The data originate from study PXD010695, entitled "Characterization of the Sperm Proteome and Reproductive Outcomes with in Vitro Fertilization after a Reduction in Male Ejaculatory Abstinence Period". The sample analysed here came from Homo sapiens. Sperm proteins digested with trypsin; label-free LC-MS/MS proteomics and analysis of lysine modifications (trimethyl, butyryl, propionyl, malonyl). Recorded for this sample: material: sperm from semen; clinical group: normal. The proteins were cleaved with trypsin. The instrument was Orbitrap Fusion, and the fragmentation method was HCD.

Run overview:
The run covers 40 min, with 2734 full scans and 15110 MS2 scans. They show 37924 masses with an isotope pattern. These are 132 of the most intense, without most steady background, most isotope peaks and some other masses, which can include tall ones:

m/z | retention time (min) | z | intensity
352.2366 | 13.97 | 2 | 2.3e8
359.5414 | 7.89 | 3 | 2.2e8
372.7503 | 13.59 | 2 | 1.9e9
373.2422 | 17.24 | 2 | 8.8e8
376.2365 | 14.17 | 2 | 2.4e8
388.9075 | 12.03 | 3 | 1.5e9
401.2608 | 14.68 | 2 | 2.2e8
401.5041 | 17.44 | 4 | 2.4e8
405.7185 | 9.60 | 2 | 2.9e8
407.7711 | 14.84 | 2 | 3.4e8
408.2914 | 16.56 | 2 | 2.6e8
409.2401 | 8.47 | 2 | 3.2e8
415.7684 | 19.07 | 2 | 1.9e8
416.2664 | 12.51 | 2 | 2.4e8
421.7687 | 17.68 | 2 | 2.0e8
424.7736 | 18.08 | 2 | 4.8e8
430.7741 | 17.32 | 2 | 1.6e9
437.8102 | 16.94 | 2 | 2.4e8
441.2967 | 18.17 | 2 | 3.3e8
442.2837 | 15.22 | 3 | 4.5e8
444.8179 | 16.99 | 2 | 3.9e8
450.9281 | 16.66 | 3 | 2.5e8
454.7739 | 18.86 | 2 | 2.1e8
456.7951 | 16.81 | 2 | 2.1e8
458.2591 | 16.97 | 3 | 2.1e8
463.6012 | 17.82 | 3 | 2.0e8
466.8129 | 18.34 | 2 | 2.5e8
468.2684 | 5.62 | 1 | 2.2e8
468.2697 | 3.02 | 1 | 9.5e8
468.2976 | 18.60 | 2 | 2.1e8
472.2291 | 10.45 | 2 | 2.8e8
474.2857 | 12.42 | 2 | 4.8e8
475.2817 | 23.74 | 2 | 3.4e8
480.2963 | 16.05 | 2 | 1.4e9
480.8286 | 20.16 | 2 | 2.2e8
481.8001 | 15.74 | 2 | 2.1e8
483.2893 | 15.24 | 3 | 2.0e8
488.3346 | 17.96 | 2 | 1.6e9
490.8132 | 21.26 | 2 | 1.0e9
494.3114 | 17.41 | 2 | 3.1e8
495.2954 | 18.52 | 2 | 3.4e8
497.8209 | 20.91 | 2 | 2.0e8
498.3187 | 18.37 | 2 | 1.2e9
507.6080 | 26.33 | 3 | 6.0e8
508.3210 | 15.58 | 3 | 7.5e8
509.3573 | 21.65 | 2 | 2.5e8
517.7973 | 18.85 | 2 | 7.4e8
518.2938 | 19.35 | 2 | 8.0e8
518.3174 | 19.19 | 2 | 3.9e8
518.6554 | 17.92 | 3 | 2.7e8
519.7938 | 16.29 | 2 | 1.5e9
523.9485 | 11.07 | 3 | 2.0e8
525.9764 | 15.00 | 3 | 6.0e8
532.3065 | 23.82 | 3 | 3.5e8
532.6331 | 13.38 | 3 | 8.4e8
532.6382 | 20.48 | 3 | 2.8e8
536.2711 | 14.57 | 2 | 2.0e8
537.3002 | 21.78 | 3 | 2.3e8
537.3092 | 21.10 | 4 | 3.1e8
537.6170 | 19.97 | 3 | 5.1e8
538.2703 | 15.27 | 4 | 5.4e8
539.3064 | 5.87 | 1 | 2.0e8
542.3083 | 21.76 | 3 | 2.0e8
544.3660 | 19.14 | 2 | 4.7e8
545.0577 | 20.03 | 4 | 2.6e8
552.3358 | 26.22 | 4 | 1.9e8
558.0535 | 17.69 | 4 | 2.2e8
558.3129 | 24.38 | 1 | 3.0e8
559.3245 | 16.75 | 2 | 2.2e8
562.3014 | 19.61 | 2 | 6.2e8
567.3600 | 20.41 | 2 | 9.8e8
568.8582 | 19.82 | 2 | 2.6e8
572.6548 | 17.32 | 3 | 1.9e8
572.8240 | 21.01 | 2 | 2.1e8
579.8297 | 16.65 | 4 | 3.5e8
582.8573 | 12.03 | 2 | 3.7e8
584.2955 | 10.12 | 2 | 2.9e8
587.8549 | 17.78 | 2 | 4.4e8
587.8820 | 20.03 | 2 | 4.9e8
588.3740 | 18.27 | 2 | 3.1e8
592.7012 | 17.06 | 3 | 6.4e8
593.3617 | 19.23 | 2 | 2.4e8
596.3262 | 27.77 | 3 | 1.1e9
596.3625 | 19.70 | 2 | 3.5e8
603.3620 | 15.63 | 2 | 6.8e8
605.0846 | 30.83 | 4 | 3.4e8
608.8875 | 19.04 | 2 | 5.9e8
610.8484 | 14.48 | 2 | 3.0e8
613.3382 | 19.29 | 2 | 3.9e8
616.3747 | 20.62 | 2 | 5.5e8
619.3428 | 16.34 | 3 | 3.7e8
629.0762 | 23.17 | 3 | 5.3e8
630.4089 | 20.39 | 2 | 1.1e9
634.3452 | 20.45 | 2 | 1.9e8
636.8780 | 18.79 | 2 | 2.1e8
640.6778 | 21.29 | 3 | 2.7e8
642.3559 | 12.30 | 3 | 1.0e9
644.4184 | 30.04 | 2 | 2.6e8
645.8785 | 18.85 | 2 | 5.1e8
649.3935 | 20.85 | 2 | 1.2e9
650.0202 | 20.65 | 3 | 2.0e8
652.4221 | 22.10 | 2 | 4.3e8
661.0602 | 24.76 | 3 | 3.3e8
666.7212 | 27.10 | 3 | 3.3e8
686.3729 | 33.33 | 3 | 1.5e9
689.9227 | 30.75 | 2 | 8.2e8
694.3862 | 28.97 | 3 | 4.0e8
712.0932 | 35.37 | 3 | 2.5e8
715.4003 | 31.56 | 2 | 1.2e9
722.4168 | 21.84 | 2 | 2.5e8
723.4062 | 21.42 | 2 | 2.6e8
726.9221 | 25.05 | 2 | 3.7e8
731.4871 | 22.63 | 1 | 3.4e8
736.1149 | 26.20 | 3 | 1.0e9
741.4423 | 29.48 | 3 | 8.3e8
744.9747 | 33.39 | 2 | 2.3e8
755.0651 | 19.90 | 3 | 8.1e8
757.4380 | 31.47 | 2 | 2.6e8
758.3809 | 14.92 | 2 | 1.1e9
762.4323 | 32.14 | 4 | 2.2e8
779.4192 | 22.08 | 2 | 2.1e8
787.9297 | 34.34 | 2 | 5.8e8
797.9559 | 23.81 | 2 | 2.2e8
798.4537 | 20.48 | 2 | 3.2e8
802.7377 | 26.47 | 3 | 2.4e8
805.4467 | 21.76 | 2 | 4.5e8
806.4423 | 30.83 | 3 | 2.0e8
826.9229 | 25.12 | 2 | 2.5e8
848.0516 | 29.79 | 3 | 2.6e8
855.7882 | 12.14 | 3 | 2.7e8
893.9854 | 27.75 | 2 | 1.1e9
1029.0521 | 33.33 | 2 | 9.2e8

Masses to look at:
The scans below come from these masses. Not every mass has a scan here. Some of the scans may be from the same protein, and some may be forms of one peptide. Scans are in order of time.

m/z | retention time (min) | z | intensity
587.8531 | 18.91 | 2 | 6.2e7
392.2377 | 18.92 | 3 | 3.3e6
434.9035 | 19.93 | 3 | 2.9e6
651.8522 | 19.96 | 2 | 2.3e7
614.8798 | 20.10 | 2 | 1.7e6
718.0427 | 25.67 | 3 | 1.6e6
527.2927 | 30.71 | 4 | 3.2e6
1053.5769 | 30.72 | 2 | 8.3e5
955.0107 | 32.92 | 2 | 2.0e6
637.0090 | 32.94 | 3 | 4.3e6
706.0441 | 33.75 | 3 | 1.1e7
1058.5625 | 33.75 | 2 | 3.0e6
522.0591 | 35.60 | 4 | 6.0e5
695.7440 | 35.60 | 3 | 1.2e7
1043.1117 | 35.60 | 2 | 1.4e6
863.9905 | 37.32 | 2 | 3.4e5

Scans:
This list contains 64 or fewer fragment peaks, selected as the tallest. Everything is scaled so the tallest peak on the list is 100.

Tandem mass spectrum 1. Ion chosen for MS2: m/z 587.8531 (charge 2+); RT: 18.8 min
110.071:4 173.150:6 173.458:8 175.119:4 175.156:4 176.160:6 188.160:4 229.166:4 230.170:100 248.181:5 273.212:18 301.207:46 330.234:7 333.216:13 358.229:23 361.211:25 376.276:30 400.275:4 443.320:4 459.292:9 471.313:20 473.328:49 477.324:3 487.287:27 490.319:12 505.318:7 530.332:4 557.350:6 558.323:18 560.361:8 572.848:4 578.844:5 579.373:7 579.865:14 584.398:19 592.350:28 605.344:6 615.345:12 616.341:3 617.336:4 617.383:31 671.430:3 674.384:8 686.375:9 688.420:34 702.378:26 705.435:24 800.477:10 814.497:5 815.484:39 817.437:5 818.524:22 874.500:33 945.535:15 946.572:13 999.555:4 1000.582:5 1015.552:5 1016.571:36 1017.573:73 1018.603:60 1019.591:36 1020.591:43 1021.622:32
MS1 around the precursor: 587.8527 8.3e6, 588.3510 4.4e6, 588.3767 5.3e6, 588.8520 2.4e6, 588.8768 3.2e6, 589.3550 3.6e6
Assigned peaks: 230.170: cleaved tag, 473.328: y2, 301.207: b1, 688.420: y5, 874.500: y6, 617.383: y4, 376.276: y1, 487.287: b2, 702.378: b5, 558.323: b3, 273.212: a1, 615.345: b4, 459.292: a2, 560.361: y3, 674.384: a5, 578.844: p-H2O++, 530.332: a3
Candidate sequences:
#1 [TMT6plex]-AWAGSPK[TMT6plex], very high
Source protein: D-3-phosphoglycerate dehydrogenase (PHGDH, O43175)

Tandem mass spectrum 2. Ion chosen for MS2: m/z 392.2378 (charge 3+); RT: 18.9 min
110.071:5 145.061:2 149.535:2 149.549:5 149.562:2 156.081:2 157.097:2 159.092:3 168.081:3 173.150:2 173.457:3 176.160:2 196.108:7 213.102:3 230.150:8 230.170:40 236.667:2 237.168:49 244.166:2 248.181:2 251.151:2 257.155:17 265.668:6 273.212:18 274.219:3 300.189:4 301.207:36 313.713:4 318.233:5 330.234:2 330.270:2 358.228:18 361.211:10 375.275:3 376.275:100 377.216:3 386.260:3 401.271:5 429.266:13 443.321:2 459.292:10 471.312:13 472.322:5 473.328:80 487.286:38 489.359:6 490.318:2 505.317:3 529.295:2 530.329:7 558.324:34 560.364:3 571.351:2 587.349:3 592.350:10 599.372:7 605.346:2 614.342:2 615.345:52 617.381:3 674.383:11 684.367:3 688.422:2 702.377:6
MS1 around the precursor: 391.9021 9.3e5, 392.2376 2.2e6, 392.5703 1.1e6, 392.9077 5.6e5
Same neutral mass as scan 1, in a different charge state and at about the same time. Shared peaks include scan 1's b3, b4, b5, y1, y2, y3, y4 and y5.
Assigned peaks: 376.275: y1, 473.328: y2, 615.345: b4, 237.168: y2++, 230.170: cleaved tag, 487.286: b2, 301.207: b1, 558.324: b3, 273.212: a1, 674.383: a5, 459.292: a2, 599.372: y4-H2O, 530.329: a3, 702.377: b5, 300.189: y4-H2O++, 560.364: y3, 617.381: y4, 159.092: imm. W, 684.367: b5-H2O, 587.349: a4, 688.422: y5, 145.061: int GS
Candidate sequences:
#1 [TMT6plex]-AWAGSPK[TMT6plex], very high
Source protein: D-3-phosphoglycerate dehydrogenase (PHGDH, O43175)

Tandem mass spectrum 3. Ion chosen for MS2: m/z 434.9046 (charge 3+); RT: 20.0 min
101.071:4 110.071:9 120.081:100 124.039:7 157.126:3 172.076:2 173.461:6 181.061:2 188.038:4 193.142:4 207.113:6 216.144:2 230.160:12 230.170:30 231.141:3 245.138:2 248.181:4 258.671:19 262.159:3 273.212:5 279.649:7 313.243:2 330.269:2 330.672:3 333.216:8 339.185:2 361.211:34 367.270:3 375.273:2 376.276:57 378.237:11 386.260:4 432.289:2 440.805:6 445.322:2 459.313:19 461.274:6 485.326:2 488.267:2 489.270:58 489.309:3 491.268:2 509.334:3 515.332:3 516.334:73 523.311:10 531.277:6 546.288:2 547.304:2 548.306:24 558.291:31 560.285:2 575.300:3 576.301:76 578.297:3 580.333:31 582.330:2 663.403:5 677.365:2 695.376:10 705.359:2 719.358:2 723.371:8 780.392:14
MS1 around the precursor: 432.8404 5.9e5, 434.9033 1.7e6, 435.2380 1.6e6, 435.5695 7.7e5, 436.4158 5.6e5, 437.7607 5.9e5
Assigned peaks: 120.081: imm. F, 576.301: b3, 516.334: y3-CH4SO, 489.270: b2, 376.276: y1, 361.211: b1, 558.291: b3-H2O, 580.333: y3, 230.170: cleaved tag, 548.306: a3, 459.313: y2-CH4SO, 780.392: b5, 230.160: y2-CH4SO++, 523.311: y2, 695.376: a4, 333.216: a1, 723.371: b4, 461.274: a2, 663.403: y4-CH4SO, 101.071: imm. Q, 262.159: y2++, 705.359: b4-H2O
Candidate sequences:
#1 [TMT6plex]-MQSFGM[Oxidation]K[TMT6plex], very high
Source protein: D-3-phosphoglycerate dehydrogenase (PHGDH, O43175)

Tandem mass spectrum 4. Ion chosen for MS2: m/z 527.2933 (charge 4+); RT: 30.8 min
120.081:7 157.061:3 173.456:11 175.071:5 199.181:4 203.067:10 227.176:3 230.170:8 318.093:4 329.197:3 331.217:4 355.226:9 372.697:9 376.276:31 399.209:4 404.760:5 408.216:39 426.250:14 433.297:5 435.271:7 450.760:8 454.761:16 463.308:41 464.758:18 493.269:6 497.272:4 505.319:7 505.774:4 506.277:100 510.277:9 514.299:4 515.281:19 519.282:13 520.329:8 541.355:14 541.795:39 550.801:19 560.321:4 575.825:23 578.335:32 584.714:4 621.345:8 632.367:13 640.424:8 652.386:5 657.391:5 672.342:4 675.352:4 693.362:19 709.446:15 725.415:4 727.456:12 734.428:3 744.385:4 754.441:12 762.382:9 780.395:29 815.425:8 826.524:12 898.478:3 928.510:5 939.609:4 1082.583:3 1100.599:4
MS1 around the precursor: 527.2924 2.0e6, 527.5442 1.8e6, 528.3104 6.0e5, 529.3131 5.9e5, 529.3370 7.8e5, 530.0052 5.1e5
Assigned peaks: 506.277: b7-H2O++, 463.308: y2, 541.795: b8-H2O++, 408.216: b5++, 578.335: y3, 376.276: y1, 780.395: y5, 693.362: y4, 515.281: b7++, 550.801: b8++, 464.758: b6++, 203.067: int SD, 372.697: b4++, 762.382: y5-H2O, 230.170: cleaved tag, 815.425: b5, 120.081: imm. F, 175.071: int SD-CO, 928.510: b6, 744.385: b4, 514.299: b2, 1100.599: b8, 560.321: y3-H2O, 399.209: b5-H2O++, 199.181: int LL-CO, 318.093: int SDD, 675.352: y4-H2O, 1082.583: b8-H2O, 227.176: int LL
Candidate sequences:
#1 [TMT6plex]-FHTEALTALLSDDSK[TMT6plex], very high
Source protein: Eukaryotic peptide chain release factor subunit 1 (ETF1, P62495)

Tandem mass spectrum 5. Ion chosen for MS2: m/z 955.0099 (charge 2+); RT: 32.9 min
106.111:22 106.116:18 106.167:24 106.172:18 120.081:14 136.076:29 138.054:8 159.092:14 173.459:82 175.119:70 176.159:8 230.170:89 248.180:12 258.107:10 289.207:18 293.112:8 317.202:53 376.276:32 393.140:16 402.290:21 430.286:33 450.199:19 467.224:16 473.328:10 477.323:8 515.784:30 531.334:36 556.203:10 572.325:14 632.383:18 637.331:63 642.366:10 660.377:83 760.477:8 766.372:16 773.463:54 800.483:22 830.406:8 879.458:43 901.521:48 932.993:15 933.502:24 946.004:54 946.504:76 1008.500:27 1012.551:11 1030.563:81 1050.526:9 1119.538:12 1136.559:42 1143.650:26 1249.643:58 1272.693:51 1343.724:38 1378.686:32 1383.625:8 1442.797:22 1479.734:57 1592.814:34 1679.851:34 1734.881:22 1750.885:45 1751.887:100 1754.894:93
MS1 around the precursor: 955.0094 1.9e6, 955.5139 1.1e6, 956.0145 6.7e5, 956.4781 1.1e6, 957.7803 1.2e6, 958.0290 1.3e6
Assigned peaks: 230.170: cleaved tag, 660.377: b4, 1030.563: b7, 946.504: p-NH3++, 175.119: y1, 637.331: y5, 1249.643: y10, 1479.734: y12, 946.004: p-H2O++, 773.463: b5, 317.202: b1, 1272.693: b9, 901.521: b6, 879.458: y7, 1136.559: y9, 1343.724: b10, 531.334: b3, 1592.814: y13, 430.286: b2, 1378.686: y11, 136.076: imm. Y, 1008.500: y8, 1143.650: b8, 1442.797: b11, 402.290: a2, 450.199: y3-NH3, 289.207: a1, 632.383: a4, 766.372: y6, 467.224: y3, 1119.538: y9-NH3, 1012.551: b7-H2O, 642.366: b4-H2O, 258.107: int QE, 293.112: int YE
Candidate sequences:
#1 [TMT6plex]-SLTELQELEAVYER, very high
Source protein: Conserved oligomeric Golgi complex subunit 4 (COG4, Q9H9E3)

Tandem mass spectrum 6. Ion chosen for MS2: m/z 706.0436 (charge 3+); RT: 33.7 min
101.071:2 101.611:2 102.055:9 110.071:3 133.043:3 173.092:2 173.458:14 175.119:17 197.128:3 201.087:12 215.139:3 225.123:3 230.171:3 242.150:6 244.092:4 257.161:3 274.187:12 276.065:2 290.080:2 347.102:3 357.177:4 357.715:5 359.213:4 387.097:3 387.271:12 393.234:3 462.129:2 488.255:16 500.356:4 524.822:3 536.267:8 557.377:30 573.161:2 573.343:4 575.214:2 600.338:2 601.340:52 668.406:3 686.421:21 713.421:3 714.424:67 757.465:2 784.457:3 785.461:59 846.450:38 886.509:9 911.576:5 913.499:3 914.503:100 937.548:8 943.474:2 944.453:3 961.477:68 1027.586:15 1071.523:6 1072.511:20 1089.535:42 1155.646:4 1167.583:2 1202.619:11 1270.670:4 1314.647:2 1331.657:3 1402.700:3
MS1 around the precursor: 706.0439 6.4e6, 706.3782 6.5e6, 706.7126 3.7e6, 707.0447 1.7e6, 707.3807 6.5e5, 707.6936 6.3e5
Assigned peaks: 914.503: b6, 961.477: y8, 714.424: b4, 785.461: b5, 601.340: b3, 1089.535: y9, 846.450: y7, 557.377: y5, 686.421: y6, 1072.511: y9-NH3, 175.119: y1, 488.255: b2, 1027.586: b7, 201.087: int AE, 274.187: y2, 387.271: y3, 1202.619: y10, 886.509: a6, 102.055: imm. E, 536.267: y9-H2O++, 1071.523: y9-H2O, 242.150: int LQ, 573.343: a3, 1270.670: b9, 1155.646: b8, 244.092: int QD, 500.356: y4, 359.213: b1, 357.177: int LQD, 1331.657: y11, 347.102: int C[Carbamidomethyl]EG, 944.453: y8-NH3, 1402.700: y12, 230.171: cleaved tag, 668.406: y6-H2O, 257.161: y2-NH3, 133.043: imm. C(cam), 943.474: y8-H2O, 101.071: imm. Q, 173.092: int AE-CO, 1314.647: y11-NH3, 290.080: int C[Carbamidomethyl]E, 276.065: int DC[Carbamidomethyl], 462.129: int DC[Carbamidomethyl]EG, 757.465: a5
Candidate sequences:
#1 [TMT6plex]-EELIAELQDC[Carbamidomethyl]EGLIVR, very high
Source protein: D-3-phosphoglycerate dehydrogenase (PHGDH, O43175)

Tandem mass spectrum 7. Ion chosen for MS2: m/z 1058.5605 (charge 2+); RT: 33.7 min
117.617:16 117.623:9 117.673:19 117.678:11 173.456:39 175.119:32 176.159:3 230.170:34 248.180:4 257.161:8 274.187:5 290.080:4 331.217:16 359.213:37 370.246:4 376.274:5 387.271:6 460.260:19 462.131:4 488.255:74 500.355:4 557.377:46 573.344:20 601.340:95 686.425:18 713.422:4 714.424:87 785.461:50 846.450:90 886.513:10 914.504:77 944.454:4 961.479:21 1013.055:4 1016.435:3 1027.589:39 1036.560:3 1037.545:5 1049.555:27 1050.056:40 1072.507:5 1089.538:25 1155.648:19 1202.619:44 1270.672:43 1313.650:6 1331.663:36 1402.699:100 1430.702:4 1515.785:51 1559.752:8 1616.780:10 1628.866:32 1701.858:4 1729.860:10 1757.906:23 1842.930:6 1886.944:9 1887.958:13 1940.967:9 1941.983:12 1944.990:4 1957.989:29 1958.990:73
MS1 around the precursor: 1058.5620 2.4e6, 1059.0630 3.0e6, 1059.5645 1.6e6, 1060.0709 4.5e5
Same neutral mass as scan 6, at another charge and at about the same time. Recurring here: scan 6's y5, y6, y7, y8, y9, y10, y11 and y12.
Assigned peaks: 1402.699: y12, 601.340: b3, 846.450: y7, 714.424: b4, 914.504: b6, 488.255: b2, 1515.785: y13, 785.461: b5, 557.377: y5, 1202.619: y10, 1270.672: b9, 1050.056: p-NH3++, 1027.589: b7, 359.213: b1, 1331.663: y11, 230.170: cleaved tag, 1628.866: y14, 175.119: y1, 1049.555: p-H2O++, 1089.538: y9, 1757.906: y15, 961.479: y8, 573.344: a3, 460.260: a2, 1155.648: b8, 686.425: y6, 331.217: a1, 1616.780: b12, 1729.860: b13, 886.513: a6, 1559.752: b11, 257.161: y2-NH3, 387.271: y3, 1313.650: y11-H2O, 1842.930: b14, 274.187: y2, 1072.507: y9-NH3, 1430.702: b10, 944.454: y8-NH3, 290.080: int C[Carbamidomethyl]E, 462.131: int DC[Carbamidomethyl]EG, 370.246: y3-NH3, 500.355: y4, 1701.858: a13
Candidate sequences:
#1 [TMT6plex]-EELIAELQDC[Carbamidomethyl]EGLIVR, very high
Source protein: D-3-phosphoglycerate dehydrogenase (PHGDH, O43175)

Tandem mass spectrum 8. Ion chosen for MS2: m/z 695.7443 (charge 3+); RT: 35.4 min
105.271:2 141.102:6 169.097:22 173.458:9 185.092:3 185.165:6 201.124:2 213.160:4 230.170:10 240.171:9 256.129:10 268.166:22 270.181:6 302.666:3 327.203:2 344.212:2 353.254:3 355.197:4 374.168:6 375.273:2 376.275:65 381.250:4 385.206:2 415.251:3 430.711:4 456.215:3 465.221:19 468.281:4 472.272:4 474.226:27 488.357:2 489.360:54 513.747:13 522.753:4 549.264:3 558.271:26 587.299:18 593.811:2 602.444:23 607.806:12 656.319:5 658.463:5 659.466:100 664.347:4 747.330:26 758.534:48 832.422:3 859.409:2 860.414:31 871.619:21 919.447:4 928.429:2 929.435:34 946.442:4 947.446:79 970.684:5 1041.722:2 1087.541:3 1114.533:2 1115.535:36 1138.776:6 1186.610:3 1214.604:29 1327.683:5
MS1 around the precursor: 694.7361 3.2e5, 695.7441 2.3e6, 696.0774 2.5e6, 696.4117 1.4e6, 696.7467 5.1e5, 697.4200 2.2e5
Assigned peaks: 659.466: y4, 947.446: b7, 376.275: y1, 489.360: y2, 758.534: y5, 1115.535: b9, 929.435: b7-H2O, 860.414: b6, 1214.604: b10, 747.330: b5, 602.444: y3, 169.097: int PA, 268.166: int PAV, 871.619: y6, 587.299: b4, 230.170: cleaved tag, 256.129: int SPA, 1138.776: y9, 141.102: int PA-CO, 185.165: int VI-CO, 270.181: int IVG, 970.684: y7, 1327.683: b11, 919.447: a7, 213.160: int VI, 381.250: int PAVI, 472.272: b3, 355.197: int SPAV, 1186.610: a10, 415.251: b2, 832.422: a6, 1087.541: a9, 185.092: int SP, 1041.722: y8, 344.212: b1, 201.124: int LS
Candidate sequences:
#1 [TMT6plex]-NAGN[Deamidated]C[Carbamidomethyl]LSPAVIVGLLK[TMT6plex], very high
Source protein: D-3-phosphoglycerate dehydrogenase (PHGDH, O43175)

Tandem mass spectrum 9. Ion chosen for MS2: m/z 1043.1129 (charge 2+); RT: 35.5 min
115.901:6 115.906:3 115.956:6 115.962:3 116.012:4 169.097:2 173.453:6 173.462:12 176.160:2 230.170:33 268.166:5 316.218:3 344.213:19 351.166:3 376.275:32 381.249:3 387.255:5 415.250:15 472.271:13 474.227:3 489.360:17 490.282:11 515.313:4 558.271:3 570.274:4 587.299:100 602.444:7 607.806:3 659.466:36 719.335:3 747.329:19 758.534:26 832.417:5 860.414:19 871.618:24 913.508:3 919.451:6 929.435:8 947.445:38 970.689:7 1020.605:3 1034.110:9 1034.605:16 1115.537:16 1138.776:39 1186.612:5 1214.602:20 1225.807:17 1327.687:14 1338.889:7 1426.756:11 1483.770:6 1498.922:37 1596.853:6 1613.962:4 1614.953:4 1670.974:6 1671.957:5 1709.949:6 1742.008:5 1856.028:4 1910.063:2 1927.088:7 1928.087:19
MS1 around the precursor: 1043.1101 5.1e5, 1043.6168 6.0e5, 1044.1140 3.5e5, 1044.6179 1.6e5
The same neutral mass as scan 8, in a different charge state and at about the same time. Shared peaks include that scan's y1, y2, y3, y4, y5, y6, y7 and y9.
Assigned peaks: 587.299: b4, 1138.776: y9, 947.445: b7, 1498.922: y12, 659.466: y4, 230.170: cleaved tag, 376.275: y1, 758.534: y5, 871.618: y6, 1214.602: b10, 860.414: b6, 747.329: b5, 344.213: b1, 1225.807: y10, 489.360: y2, 1115.537: b9, 1034.605: p-NH3++, 415.250: b2, 1327.687: b11, 472.271: b3, 1426.756: b12, 1034.110: p-H2O++, 929.435: b7-H2O, 602.444: y3, 1338.889: y11, 970.689: y7, 1670.974: y14, 1709.949: b15, 919.451: a7, 1596.853: b14, 1483.770: b13, 387.255: a2, 832.417: a6, 268.166: int PAV, 1186.612: a10, 1742.008: y15, 1614.953: y13 13C, 570.274: b4-NH3, 1613.962: y13, 316.218: a1, 719.335: a5, 381.249: int PAVI, 169.097: int PA
Candidate sequences:
#1 [TMT6plex]-NAGN[Deamidated]C[Carbamidomethyl]LSPAVIVGLLK[TMT6plex], very high
Source protein: D-3-phosphoglycerate dehydrogenase (PHGDH, O43175)

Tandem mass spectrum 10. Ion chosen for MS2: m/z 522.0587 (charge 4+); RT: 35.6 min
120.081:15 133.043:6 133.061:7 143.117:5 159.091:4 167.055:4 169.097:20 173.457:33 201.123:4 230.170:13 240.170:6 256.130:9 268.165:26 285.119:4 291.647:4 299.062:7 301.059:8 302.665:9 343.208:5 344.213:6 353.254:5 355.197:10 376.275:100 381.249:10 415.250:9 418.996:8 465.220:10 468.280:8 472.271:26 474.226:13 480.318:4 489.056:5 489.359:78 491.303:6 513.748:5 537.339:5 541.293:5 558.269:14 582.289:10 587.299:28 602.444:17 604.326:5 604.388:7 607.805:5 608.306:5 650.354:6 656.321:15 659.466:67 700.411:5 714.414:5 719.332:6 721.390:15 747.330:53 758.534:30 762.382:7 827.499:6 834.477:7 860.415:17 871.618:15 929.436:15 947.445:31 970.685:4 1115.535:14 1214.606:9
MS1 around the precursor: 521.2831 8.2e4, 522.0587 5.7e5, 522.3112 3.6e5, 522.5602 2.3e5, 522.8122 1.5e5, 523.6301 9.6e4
Same neutral mass as scan 8, at another charge and at about the same time. Shared peaks include scan 8's b10, y1, y2, y3, y4, y5, y6 and y7.
Assigned peaks: 376.275: y1, 489.359: y2, 659.466: y4, 747.330: b5, 947.445: b7, 758.534: y5, 587.299: b4, 268.165: int PAV, 472.271: b3, 169.097: int PA, 860.415: b6, 602.444: y3, 929.436: b7-H2O, 871.618: y6, 1115.535: b9, 230.170: cleaved tag, 355.197: int SPAV, 381.249: int PAVI, 1214.606: b10, 415.250: b2, 256.130: int SPA, 344.213: b1, 719.332: a5, 133.043: imm. C(cam), 537.339: int PAVIVG, 970.685: y7, 480.318: int PAVIV, 201.123: int LS
Candidate sequences:
#1 [TMT6plex]-NAGN[Deamidated]C[Carbamidomethyl]LSPAVIVGLLK[TMT6plex], very high
Source protein: D-3-phosphoglycerate dehydrogenase (PHGDH, O43175)

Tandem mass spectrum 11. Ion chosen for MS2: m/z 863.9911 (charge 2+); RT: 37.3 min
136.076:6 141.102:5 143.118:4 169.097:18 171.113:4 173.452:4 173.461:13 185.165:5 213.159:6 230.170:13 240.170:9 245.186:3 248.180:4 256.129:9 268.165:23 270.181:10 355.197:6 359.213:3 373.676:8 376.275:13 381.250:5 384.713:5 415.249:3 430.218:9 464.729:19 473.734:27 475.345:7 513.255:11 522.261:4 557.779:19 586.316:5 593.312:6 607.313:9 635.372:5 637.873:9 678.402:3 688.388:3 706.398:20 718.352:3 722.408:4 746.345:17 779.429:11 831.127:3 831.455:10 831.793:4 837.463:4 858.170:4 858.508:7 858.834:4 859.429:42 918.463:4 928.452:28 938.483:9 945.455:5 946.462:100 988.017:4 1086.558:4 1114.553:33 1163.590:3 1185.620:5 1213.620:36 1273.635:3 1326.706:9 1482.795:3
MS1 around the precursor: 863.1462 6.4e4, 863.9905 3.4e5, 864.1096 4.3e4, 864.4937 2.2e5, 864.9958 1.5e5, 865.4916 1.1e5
Assigned peaks: 946.462: b7, 859.429: b6, 1213.620: b10, 1114.553: b9, 928.452: b7-H2O, 268.165: int PAV, 169.097: int PA, 746.345: b5, 230.170: cleaved tag, 270.181: int IVG, 1326.706: b11, 256.129: int SPA, 355.197: int SPAV, 213.159: int VI, 1185.620: a10, 381.250: int PAVI, 141.102: int PA-CO, 185.165: int VI-CO, 586.316: b4, 918.463: a7, 143.118: int AV-CO, 171.113: int AV, 1086.558: a9, 245.186: y2, 1482.795: b13, 718.352: a5, 415.249: b2
Candidate sequences:
#1 [TMT6plex]-NAGNC[Carbamidomethyl]LSPAVIVGLL, very high
Source protein: D-3-phosphoglycerate dehydrogenase (PHGDH, O43175)

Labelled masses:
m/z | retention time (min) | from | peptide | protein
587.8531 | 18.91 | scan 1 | [TMT6plex]-AWAGSPK[TMT6plex] | PHGDH
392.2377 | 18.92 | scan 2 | [TMT6plex]-AWAGSPK[TMT6plex] | PHGDH
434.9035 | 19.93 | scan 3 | [TMT6plex]-MQSFGM[Oxidation]K[TMT6plex] | PHGDH
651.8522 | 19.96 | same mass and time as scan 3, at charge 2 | [TMT6plex]-MQSFGM[Oxidation]K[TMT6plex] | PHGDH
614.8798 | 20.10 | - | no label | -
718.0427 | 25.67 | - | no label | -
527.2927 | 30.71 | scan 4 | [TMT6plex]-FHTEALTALLSDDSK[TMT6plex] | ETF1
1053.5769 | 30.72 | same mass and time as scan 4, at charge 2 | [TMT6plex]-FHTEALTALLSDDSK[TMT6plex] | ETF1
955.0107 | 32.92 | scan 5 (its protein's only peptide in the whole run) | [TMT6plex]-SLTELQELEAVYER | COG4 (rests on one peptide)
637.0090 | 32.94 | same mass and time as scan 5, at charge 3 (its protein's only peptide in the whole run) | [TMT6plex]-SLTELQELEAVYER | COG4 (rests on one peptide)
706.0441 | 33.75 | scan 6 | [TMT6plex]-EELIAELQDC[Carbamidomethyl]EGLIVR | PHGDH
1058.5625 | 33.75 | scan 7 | [TMT6plex]-EELIAELQDC[Carbamidomethyl]EGLIVR | PHGDH
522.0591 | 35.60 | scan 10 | [TMT6plex]-NAGN[Deamidated]C[Carbamidomethyl]LSPAVIVGLLK[TMT6plex] | PHGDH
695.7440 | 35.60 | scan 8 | [TMT6plex]-NAGN[Deamidated]C[Carbamidomethyl]LSPAVIVGLLK[TMT6plex] | PHGDH
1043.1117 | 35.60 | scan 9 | [TMT6plex]-NAGN[Deamidated]C[Carbamidomethyl]LSPAVIVGLLK[TMT6plex] | PHGDH
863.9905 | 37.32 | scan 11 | [TMT6plex]-NAGNC[Carbamidomethyl]LSPAVIVGLL | PHGDH

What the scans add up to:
- Scans 1, 2, 3, 6, 7, 8, 9, 10 and 11: 5 peptides of D-3-phosphoglycerate dehydrogenase (PHGDH, O43175). These scans cover residues 39-54, 164-170, 345-351 and 365-380 of its 533 residues.